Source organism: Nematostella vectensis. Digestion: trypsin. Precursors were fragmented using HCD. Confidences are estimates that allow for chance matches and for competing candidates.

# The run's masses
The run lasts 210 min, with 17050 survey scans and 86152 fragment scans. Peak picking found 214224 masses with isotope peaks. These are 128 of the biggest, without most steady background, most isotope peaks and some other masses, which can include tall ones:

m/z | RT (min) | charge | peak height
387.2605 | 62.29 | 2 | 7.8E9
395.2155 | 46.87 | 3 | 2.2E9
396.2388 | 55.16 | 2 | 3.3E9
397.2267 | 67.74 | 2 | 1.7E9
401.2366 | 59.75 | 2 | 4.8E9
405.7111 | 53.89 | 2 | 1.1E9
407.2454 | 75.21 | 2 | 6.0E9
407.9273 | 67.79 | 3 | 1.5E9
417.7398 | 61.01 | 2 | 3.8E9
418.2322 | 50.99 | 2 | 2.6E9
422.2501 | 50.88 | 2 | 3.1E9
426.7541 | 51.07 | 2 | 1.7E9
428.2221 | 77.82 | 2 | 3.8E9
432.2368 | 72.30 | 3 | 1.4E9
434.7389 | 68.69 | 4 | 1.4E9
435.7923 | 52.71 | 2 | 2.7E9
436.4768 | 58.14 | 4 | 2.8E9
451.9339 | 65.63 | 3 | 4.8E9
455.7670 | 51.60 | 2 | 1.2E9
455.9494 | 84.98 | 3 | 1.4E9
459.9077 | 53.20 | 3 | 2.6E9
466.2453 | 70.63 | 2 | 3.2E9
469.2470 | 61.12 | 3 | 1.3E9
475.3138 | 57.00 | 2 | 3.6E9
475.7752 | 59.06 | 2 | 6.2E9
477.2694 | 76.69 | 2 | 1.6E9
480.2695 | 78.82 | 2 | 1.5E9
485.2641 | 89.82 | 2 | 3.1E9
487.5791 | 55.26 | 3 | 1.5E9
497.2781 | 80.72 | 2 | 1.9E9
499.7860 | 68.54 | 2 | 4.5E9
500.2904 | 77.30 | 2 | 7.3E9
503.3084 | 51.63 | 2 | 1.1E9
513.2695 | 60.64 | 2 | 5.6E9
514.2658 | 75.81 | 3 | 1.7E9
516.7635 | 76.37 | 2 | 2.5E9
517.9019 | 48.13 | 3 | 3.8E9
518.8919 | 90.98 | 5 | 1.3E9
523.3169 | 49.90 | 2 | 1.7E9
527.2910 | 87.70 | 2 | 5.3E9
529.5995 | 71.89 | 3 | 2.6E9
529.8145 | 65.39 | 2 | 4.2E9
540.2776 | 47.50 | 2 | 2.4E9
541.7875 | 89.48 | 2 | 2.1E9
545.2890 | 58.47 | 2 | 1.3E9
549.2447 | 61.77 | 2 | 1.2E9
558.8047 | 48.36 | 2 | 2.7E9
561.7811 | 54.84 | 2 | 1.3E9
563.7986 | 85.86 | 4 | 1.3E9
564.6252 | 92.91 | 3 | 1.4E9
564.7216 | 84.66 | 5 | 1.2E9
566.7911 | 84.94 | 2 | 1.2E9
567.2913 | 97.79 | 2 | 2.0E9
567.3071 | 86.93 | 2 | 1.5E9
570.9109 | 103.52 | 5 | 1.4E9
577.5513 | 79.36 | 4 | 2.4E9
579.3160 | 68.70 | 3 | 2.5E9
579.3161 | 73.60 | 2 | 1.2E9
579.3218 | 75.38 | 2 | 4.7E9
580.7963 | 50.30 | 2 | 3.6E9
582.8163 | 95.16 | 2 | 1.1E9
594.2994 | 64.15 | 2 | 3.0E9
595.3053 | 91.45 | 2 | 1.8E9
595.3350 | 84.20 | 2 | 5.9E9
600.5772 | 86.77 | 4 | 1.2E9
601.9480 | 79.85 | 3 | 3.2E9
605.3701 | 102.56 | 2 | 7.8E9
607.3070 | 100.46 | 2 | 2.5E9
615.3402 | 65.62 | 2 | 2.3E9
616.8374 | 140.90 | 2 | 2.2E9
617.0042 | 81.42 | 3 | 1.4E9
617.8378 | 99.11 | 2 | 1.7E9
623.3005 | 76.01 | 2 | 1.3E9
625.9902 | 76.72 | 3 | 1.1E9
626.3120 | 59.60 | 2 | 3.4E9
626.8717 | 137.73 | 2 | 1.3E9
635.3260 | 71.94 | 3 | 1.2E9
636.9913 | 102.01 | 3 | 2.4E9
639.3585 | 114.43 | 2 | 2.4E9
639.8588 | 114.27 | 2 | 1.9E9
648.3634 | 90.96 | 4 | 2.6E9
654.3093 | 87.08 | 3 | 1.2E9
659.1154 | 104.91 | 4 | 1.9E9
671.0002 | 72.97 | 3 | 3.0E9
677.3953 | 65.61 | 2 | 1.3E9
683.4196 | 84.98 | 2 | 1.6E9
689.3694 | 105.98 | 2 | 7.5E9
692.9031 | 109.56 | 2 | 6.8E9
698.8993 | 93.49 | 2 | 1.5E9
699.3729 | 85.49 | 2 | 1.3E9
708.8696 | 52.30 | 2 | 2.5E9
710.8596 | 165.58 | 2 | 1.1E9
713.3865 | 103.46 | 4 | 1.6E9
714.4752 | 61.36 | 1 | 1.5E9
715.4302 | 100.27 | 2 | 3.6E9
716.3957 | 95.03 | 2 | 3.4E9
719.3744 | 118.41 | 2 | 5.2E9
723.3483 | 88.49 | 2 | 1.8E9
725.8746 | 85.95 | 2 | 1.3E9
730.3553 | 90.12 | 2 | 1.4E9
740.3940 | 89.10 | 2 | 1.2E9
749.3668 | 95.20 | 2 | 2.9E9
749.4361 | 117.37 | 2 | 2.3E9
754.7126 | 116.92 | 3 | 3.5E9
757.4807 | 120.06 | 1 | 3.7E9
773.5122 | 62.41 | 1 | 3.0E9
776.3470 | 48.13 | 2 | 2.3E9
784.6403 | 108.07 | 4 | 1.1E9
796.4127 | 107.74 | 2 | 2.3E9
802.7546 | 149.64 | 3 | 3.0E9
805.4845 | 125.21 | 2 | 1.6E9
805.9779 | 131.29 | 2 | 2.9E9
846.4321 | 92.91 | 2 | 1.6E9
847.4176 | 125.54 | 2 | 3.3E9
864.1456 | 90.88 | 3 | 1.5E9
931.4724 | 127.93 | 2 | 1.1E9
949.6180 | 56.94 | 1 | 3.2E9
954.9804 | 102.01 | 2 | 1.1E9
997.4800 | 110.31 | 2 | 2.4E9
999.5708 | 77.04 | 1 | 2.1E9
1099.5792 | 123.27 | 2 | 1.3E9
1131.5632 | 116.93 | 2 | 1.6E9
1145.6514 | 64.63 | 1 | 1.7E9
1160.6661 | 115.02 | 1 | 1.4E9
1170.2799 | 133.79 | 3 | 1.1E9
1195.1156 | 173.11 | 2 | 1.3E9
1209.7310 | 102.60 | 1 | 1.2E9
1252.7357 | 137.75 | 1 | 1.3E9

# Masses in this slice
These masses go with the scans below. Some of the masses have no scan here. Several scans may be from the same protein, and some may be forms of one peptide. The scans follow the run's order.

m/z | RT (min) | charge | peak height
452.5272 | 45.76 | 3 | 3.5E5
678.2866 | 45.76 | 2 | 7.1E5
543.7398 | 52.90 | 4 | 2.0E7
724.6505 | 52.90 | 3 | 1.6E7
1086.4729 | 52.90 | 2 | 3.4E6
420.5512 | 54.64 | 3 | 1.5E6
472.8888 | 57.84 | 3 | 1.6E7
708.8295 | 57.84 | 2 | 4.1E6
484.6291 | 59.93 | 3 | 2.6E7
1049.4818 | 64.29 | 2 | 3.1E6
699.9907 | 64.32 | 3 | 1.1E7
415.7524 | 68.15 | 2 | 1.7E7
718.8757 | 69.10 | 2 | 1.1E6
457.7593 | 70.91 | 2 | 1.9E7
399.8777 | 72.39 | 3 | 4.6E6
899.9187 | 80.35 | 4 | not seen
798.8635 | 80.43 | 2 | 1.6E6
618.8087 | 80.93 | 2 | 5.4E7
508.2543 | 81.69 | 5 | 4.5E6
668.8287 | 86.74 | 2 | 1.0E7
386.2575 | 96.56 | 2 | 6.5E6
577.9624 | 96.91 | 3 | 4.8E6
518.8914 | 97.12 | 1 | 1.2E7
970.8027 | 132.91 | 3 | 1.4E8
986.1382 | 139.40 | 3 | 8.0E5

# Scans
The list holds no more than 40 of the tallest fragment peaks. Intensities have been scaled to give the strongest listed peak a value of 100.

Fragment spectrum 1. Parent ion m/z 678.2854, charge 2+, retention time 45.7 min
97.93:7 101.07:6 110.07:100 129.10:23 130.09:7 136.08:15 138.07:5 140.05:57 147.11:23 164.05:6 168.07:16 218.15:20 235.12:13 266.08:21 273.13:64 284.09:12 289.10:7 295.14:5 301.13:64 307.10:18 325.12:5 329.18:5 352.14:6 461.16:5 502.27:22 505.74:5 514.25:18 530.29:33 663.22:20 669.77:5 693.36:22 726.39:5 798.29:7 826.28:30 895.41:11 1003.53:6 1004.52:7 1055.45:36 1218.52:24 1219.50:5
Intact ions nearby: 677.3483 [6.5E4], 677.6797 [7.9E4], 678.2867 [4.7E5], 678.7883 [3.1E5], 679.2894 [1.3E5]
Labelled peaks:
y1 +K: 147.11
y2 +A: 218.15
y5 +PSQ: 530.29
y6 +Y: 693.36
y8 +SD: 895.41
y9 +C(cam): 1055.45
y10 +Y: 1218.52
b2 +HY: 301.13
b3 +C(cam): 461.16
b5 +SD: 663.22
b6 +Y: 826.28
y1-18: 129.10
y1-17: 130.09
y3-17: 329.18
a2: 273.13
a6: 798.29
prec-17^2: 669.77
imm(Q): 101.07
imm(H): 110.07
imm(Y): 136.08
Candidate: HYC(cam)SDYPSQAK (very high, 99%)

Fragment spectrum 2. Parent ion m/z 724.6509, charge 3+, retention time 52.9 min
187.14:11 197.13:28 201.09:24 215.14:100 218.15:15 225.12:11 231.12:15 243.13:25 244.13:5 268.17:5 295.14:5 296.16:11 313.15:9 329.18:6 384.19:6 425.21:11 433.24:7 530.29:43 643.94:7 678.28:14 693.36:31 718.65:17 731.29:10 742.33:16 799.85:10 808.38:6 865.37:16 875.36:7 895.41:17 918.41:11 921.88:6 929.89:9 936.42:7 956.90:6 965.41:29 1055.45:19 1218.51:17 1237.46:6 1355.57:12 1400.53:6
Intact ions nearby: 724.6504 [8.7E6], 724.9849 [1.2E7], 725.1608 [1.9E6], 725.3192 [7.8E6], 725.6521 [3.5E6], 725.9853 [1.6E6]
Relative to scan 1, the neutral mass is about 816.37 Da heavier. Recurring here: scan 1's y2, y5, y6, y8, y9 and y10.
Labelled peaks:
y2 +AK: 218.15
y4 +SQ: 433.24
y5 +P: 530.29
y6 +Y: 693.36
y7 +D: 808.38
y8 +S: 895.41
y9 +C(cam): 1055.45
y10 +Y: 1218.51
y11 +H: 1355.57
y11^2: 678.28
y12^2 +K: 742.33
y13^2 +D: 799.85
y14^2 +M: 865.37
y15^2 +E: 929.89
y16^2 +A: 965.41
y16^3: 643.94
b2 +EL: 243.13
y3-17: 329.18
b2-18: 225.12
b3-18: 296.16
b4-18: 425.21
b8-18: 936.42
b12-18^2: 731.29
a2: 215.14
prec-18^3: 718.65
int. AE: 201.09
int. DK: 244.13
int. PSQ-18: 295.14
int. PSQ: 313.15
int. PSQA: 384.19
Candidate: ELAEMDKHYC(cam)SDYPSQAK (very high, 99%)

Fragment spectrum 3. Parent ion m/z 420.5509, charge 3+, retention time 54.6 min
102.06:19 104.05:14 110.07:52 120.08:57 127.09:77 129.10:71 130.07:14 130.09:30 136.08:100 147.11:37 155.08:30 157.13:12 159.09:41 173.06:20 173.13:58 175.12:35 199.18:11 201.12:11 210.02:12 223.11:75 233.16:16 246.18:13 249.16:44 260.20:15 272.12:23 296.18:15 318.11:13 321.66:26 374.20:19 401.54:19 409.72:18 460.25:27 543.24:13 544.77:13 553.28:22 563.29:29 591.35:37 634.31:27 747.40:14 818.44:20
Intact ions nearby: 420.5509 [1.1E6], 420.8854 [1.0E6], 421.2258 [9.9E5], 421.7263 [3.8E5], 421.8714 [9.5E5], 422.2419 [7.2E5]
Labelled peaks:
y1 +R: 175.12
y5: 634.31
y6 +L: 747.40
y6^2: 374.20
y7 +A: 818.44
y7^2: 409.72
y8^2 +T: 460.25
y10^3 +PW: 401.54
b2 +GP: 155.08
y9-17^2: 544.77
a2: 127.09
imm(E): 102.06
imm(W): 159.09
Candidate: GPWTALSKEDR (very high, 99%)

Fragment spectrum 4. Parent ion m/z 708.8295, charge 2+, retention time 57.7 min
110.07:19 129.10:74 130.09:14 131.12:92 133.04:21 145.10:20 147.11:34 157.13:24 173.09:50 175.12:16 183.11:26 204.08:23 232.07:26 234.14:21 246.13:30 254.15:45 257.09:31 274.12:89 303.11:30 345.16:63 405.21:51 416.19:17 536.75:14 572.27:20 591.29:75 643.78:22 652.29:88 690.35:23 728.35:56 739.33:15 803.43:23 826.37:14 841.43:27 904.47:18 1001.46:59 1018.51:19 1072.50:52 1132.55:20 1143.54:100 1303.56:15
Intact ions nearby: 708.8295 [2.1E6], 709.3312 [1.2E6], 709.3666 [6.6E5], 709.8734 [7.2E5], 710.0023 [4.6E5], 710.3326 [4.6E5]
Labelled peaks:
y1 +K: 147.11
y2 +S: 234.14
y4 +GN: 405.21
y5 +W: 591.29
y6 +H: 728.35
y7 +L: 841.43
y8 +C(cam): 1001.46
y9 +A: 1072.50
y9^2: 536.75
y10 +A: 1143.54
y10^2: 572.27
y11 +C(cam): 1303.56
y11^2: 652.29
b2 +IC(cam): 274.12
b3 +A: 345.16
b4 +A: 416.19
b7 +C(cam)LH: 826.37
y1-18: 129.10
y1-17: 130.09
y11-17^2: 643.78
a2: 246.13
int. C(cam)A-28: 204.08
int. C(cam)A: 232.07
int. C(cam)AA: 303.11
imm(H): 110.07
imm(C(cam)): 133.04
Candidate: IC(cam)AAC(cam)LHWGNSK (very high, 99%)

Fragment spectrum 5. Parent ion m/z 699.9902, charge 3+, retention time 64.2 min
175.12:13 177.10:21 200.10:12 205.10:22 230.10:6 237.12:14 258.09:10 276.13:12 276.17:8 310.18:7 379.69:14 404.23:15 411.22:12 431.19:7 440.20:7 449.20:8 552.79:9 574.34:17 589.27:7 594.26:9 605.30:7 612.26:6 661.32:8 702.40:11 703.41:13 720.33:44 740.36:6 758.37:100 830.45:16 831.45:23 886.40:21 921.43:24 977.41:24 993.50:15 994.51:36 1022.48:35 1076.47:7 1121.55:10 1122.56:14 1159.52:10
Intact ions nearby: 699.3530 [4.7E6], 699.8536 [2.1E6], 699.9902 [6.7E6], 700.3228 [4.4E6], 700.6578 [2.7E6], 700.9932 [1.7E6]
Labelled peaks:
y2 +YK: 310.18
y3 +T: 411.22
y5 +SY: 661.32
y6 +P: 758.37
y6^2: 379.69
y7 +Y: 921.43
y8 +T: 1022.48
y9 +V: 1121.55
b5: 605.30
b6 +D: 720.33
b8 +PC(cam): 977.41
b9 +V: 1076.47
b10^2 +T: 589.27
y6-18: 740.36
b10-18: 1159.52
int. PC(cam)-28: 230.10
int. PC(cam): 258.09
int. TYPS: 449.20
int. PSYTY: 612.26
y9 isotope: 1122.56
Candidate: KAYNQDPC(cam)VTYPSYTYK (very high, 99%)
Probable second peptide in the scan: GFAQYQQGIQTR, charge 2, m/z 698.85; its peaks: y1 175.12, b2 205.10, b3 276.13, y2 276.17, y3 404.23, y7 830.45, y8 993.50

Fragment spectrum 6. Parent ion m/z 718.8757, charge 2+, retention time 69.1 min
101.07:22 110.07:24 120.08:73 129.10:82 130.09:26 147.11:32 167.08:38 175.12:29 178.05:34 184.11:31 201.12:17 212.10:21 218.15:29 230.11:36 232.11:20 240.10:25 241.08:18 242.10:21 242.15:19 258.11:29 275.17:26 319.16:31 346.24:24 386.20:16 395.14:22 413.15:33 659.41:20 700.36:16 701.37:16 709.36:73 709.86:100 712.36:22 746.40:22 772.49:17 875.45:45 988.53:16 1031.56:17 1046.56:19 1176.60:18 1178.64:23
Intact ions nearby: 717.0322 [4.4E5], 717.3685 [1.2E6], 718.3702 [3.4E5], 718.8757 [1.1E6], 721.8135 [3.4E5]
Labelled peaks:
y1 +K: 147.11
y2 +A: 218.15
y3 +K: 346.24
y6 +EAL: 659.41
y7 +L: 772.49
y10 +GSD: 1031.56
y11 +F: 1178.64
b2 +QE: 258.11
y1-18: 129.10
y1-17: 130.09
y2-17: 201.12
b2-18: 240.10
b2-17: 241.08
a1: 101.07
a2: 230.11
prec-18^2: 709.36
prec-17^2: 709.86
imm(F): 120.08
Candidate: QEFGSDLEALKAK selected as M+1 (very high, 99%)

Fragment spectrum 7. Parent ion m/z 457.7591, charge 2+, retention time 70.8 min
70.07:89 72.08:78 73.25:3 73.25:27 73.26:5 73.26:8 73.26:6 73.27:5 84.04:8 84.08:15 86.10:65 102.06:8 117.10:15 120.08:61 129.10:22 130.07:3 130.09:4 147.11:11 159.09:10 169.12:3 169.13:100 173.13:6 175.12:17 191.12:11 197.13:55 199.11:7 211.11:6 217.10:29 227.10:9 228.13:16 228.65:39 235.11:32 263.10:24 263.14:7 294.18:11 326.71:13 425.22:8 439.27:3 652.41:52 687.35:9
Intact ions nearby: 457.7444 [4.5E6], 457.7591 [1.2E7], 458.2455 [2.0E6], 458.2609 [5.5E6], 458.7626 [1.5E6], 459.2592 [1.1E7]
Labelled peaks:
y1 +R: 175.12
y4^2 +PIA: 228.65
y6 +PV: 652.41
y6^2: 326.71
b2 +FD: 263.10
y4-17: 439.27
a2: 235.11
int. PV-28: 169.13
int. PV: 197.13
int. PVP: 294.18
imm(P): 70.07
imm(V): 72.08
imm(L/I): 86.10
imm(F): 120.08
Candidate: FDPVPIAR (moderate, 80%) / none of these (very low, 20%)

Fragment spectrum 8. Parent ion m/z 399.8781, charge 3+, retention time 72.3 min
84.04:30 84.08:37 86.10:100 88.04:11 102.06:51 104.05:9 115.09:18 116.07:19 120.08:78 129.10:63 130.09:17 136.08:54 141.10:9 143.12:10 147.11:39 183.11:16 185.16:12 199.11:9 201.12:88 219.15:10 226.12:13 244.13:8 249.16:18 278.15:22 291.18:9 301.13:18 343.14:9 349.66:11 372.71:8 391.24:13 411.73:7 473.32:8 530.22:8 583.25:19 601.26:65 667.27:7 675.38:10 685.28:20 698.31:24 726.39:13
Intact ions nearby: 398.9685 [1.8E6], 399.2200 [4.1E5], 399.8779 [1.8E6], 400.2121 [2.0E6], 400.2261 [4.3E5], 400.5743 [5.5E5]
Labelled peaks:
y1 +K: 147.11
y2 +M: 278.15
y3 +L: 391.24
y6 +TSF: 726.39
y1-18: 129.10
y1-17: 130.09
a1: 88.04
a2: 201.12
imm(K-17): 84.08
imm(L/I): 86.10
imm(M): 104.05
imm(F): 120.08
Candidate: DLDKTSFLMK (high, 90%)

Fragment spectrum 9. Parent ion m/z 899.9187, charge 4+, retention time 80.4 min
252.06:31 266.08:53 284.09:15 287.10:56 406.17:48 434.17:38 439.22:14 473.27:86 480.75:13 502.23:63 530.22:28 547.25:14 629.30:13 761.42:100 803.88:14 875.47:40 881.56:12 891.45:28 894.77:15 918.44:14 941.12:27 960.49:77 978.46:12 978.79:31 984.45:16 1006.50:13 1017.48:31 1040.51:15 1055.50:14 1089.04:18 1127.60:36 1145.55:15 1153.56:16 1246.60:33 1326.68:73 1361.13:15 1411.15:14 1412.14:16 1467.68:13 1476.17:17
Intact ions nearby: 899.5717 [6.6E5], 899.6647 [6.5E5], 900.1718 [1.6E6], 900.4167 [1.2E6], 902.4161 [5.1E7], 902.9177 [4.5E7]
Labelled peaks:
y3 +YEK: 439.22
y6 +PPK: 761.42
y7 +N: 875.47
y8 +M: 1006.50
y15^2: 918.44
y18^2 +VEI: 1089.04
y19^2 +E: 1153.56
y24^2: 1411.15
y24^3: 941.12
b3 +GDN: 287.10
b4 +F: 434.17
b5 +L: 547.25
y10-17: 1246.60
b5-17: 530.22
b6-17: 629.30
a4: 406.17
Candidate: GDNFLVETNDGQEVEINKNDTEQMNPPKYEK selected as M+1 (moderate, 80%) / GDNFLVETN(deam)DGQEVEINKNDTEQMNPPKYEK (very low, 5%) / none of these (very low, 15%)

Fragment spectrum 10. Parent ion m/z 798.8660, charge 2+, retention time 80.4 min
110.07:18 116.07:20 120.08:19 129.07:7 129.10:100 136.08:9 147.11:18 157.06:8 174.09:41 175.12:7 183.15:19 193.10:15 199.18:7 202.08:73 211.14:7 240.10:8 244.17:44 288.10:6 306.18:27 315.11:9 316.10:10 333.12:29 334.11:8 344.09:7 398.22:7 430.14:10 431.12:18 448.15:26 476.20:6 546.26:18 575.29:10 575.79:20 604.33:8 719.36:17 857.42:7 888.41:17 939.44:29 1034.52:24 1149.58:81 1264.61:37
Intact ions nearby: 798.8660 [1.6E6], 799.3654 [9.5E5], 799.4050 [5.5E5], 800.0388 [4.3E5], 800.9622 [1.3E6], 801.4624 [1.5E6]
Labelled peaks:
y1 +P: 116.07
y2 +K: 244.17
y6: 604.33
y7 +D: 719.36
y9 +GY: 939.44
y11 +PL: 1149.58
y11^2: 575.29
y12 +D: 1264.61
b2 +NS: 202.08
b3 +M: 333.12
b4 +D: 448.15
y10-18: 1034.52
b3-18: 315.11
b3-17: 316.10
b4-18: 430.14
b4-17: 431.12
a2: 174.09
int. PL-28: 183.15
int. PL: 211.14
int. SMD: 334.11
int. PLGYD: 546.26
imm(Y): 136.08
Candidate: NSMDPLGYDSSSVKP (very high, 99%)

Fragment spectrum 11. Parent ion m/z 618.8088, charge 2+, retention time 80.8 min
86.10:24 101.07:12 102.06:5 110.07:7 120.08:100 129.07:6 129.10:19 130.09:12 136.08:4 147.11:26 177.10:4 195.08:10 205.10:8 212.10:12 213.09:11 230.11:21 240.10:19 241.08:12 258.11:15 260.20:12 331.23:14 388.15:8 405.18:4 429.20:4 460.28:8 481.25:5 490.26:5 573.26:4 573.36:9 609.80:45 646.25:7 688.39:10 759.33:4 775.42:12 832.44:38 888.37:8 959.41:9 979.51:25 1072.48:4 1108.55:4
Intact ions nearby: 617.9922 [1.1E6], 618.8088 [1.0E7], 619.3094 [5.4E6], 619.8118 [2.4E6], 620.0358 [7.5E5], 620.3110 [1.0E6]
Labelled peaks:
y1 +K: 147.11
y2 +L: 260.20
y3 +A: 331.23
y4 +E: 460.28
y5 +L: 573.36
y6 +D: 688.39
y7 +S: 775.42
y8 +G: 832.44
y9 +F: 979.51
y9^2: 490.26
y10 +E: 1108.55
b2 +QE: 258.11
b3 +F: 405.18
y1-18: 129.10
y1-17: 130.09
y9-18^2: 481.25
b2-18: 240.10
b2-17: 241.08
b3-17: 388.15
b6-18: 646.25
b7-18: 759.33
b8-18: 888.37
b9-18: 959.41
b10-18: 1072.48
a1: 101.07
a2: 230.11
prec-18^2: 609.80
int. FG-28: 177.10
int. FG: 205.10
int. DLEA: 429.20
imm(L/I): 86.10
imm(E): 102.06
imm(F): 120.08
Candidate: QEFGSDLEALK (very high, 99%)

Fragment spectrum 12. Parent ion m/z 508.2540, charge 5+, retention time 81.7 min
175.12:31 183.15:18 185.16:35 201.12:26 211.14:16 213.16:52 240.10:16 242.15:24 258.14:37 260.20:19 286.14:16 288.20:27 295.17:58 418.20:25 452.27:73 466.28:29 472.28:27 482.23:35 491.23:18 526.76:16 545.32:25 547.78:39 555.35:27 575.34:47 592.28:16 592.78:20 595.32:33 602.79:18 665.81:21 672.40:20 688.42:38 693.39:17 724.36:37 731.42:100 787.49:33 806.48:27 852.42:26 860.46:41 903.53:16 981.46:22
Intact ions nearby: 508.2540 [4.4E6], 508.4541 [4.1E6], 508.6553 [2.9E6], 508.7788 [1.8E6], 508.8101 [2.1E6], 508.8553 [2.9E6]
Labelled peaks:
y1 +R: 175.12
y3 +YK: 466.28
y4 +E: 595.32
y5 +E: 724.36
y6 +Q: 852.42
y7 +E: 981.46
y7^2: 491.23
y8^2 +L: 547.78
b2 +LQ: 242.15
b8^2: 526.76
b9^2 +M: 592.28
b10^2 +F: 665.81
y6-17^2: 418.20
y7-18^2: 482.23
b9^2 isotope: 592.78
Candidate: LQQFFNHHMFILEQEEYKR (very high, 99%)

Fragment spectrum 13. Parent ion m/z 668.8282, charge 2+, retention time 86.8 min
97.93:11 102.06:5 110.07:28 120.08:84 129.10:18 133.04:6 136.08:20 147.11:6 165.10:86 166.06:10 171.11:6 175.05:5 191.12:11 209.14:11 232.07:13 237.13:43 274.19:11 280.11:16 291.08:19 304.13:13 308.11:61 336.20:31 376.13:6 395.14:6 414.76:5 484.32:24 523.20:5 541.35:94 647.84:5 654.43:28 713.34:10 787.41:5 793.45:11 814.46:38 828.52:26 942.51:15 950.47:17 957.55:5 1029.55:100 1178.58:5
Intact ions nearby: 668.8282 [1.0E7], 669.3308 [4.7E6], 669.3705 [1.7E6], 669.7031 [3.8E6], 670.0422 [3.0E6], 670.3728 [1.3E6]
Labelled peaks:
y2 +RV: 274.19
y4 +PI: 484.32
y5 +G: 541.35
y6 +I: 654.43
y7 +C(cam): 814.46
y8 +Q: 942.51
y9 +S: 1029.55
b2 +FC(cam): 308.11
b3 +S: 395.14
b4 +Q: 523.20
a2: 280.11
int. IG: 171.11
int. C(cam)SQ: 376.13
imm(F): 120.08
imm(C(cam)): 133.04
Candidate: FC(cam)SQC(cam)IGPIRV (very high, 99%)

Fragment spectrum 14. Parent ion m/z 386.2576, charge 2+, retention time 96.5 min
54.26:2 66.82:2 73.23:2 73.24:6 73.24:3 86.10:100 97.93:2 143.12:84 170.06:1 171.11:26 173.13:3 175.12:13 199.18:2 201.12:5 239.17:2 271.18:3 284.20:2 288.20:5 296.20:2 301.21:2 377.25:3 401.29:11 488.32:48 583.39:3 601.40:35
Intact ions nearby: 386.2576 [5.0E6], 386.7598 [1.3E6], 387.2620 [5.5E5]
Labelled peaks:
y1 +R: 175.12
y2 +L: 288.20
y3 +L: 401.29
y4 +S: 488.32
y5 +L: 601.40
y5^2: 301.21
b2 +GL: 171.11
b3 +L: 284.20
y2-17: 271.18
y5-18: 583.39
a2: 143.12
prec-18^2: 377.25
int. LS-28: 173.13
int. LS: 201.12
imm(L/I): 86.10
Candidate: GLLSLLR (moderate, 65%) / GLLSILR (very low, 30%)

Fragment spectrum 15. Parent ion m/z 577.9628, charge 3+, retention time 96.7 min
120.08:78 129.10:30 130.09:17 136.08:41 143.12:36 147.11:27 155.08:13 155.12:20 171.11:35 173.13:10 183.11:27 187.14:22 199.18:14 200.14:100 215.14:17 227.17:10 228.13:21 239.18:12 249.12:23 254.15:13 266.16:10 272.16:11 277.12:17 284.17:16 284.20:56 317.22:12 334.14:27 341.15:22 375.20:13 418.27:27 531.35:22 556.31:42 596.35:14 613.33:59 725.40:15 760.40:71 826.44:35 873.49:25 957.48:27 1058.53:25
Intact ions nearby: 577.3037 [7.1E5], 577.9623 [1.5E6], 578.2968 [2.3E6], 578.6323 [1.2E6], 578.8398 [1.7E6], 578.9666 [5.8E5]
Labelled peaks:
y1 +K: 147.11
y2 +H: 284.17
y5 +AQL: 596.35
y6 +E: 725.40
y7 +T: 826.44
y8 +M: 957.48
y9 +T: 1058.53
b2 +NL: 228.13
b3 +F: 375.20
y1-18: 129.10
y1-17: 130.09
y2-18: 266.16
a2: 200.14
int. GLT-18: 254.15
int. GLT: 272.16
int. FEG: 334.14
imm(F): 120.08
Candidate: NLFEGLTMTEAQLHK (very high, 99%)
Probable second peptide in the scan: GILLFGPPGTGK, charge 2, m/z 578.84; its peaks: b2 171.11, b3 284.20, y6 556.31, y7 613.33, y8 760.40, y9 873.49

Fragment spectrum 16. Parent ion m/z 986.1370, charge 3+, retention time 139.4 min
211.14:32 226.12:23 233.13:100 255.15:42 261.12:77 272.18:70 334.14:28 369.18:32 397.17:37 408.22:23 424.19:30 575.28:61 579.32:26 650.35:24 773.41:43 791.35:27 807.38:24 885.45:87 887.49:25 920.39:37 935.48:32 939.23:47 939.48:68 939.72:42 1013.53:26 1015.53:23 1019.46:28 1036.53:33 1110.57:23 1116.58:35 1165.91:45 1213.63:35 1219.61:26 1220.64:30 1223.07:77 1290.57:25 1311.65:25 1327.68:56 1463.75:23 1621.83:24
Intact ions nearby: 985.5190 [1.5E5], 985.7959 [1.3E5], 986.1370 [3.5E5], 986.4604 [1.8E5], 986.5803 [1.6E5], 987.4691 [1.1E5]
Labelled peaks:
y5: 575.28
y7 +SE: 791.35
y8 +E: 920.39
y9 +V: 1019.46
Candidate: IYNVLLFPDGGWMVDQSVESEPDTSR selected as M+2 (low, 60%) / none of these (low, 40%)

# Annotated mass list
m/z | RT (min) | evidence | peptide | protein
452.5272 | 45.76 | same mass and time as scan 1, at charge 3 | HYC(cam)SDYPSQAK | ShKT domain-containing protein (A7RW24)
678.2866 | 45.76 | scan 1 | HYC(cam)SDYPSQAK | ShKT domain-containing protein (A7RW24)
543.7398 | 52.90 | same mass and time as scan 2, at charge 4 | ELAEMDKHYC(cam)SDYPSQAK | ShKT domain-containing protein (A7RW24)
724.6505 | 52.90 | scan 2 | ELAEMDKHYC(cam)SDYPSQAK | ShKT domain-containing protein (A7RW24)
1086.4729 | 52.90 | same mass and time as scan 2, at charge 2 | ELAEMDKHYC(cam)SDYPSQAK | ShKT domain-containing protein (A7RW24)
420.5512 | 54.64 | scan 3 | GPWTALSKEDR | Cytochrome c oxidase subunit 4 (A7RRF4)
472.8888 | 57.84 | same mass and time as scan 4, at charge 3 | IC(cam)AAC(cam)LHWGNSK | Uncharacterized protein (A7RUG0)
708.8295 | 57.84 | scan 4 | IC(cam)AAC(cam)LHWGNSK | Uncharacterized protein (A7RUG0)
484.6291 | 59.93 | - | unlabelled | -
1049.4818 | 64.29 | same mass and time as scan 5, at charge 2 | KAYNQDPC(cam)VTYPSYTYK | ShKT domain-containing protein (A7RW24)
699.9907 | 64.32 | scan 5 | KAYNQDPC(cam)VTYPSYTYK | ShKT domain-containing protein (A7RW24)
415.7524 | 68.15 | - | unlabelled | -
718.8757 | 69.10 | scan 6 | QEFGSDLEALKAK selected as M+1 | Cytochrome c oxidase subunit 4 (A7RRF4)
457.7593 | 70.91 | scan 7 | FDPVPIAR (uncertain) | Cytochrome c oxidase subunit 4 (A7RRF4), if the peptide is right
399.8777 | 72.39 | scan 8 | DLDKTSFLMK | Uncharacterized protein (A7RUG0)
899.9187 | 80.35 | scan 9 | GDNFLVETNDGQEVEINKNDTEQMNPPKYEK selected as M+1 (uncertain) | Uncharacterized protein (A7RUG0)
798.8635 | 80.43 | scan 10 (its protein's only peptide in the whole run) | NSMDPLGYDSSSVKP | Nuclear pore complex protein (A7RLJ0) (rests on one peptide)
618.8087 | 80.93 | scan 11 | QEFGSDLEALK | Cytochrome c oxidase subunit 4 (A7RRF4)
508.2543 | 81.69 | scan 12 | LQQFFNHHMFILEQEEYKR | Uncharacterized protein (A7RUG0)
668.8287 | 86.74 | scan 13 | FC(cam)SQC(cam)IGPIRV | ShKT domain-containing protein (A7RW24)
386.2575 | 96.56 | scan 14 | GLLSLLR (I or L uncertain) | ADP-ribosylation factor-like protein 3 (A7SVC4)
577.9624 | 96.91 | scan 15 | NLFEGLTMTEAQLHK | GrpE protein homolog (A7RMW1)
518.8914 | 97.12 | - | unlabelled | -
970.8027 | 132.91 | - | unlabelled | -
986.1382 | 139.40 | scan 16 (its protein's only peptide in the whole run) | IYNVLLFPDGGWMVDQSVESEPDTSR selected as M+2 (uncertain) | Nuclear pore complex protein (A7RLJ0), if the peptide is right (rests on one peptide)

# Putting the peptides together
- Scans 1, 2, 5 and 13: 4 peptides of ShKT domain-containing protein (NEMVEDRAFT_v1g241092, A7RW24). These scans cover residues 43-60, 100-116 and 121-131 of its 131 residues.
- Scans 3, 6 and 11: 3 peptides of Cytochrome c oxidase subunit 4 (NEMVEDRAFT_v1g240152, A7RRF4). These scans cover residues 32-44 and 47-57 of its 141 residues. Scan 7 may belong here too.
- Scans 4, 8, 9 and 12: 4 peptides of Uncharacterized protein (NEMVEDRAFT_v1g93924, A7RUG0). These scans cover residues 51-81, 349-360, 377-386 and 482-500 of its 521 residues.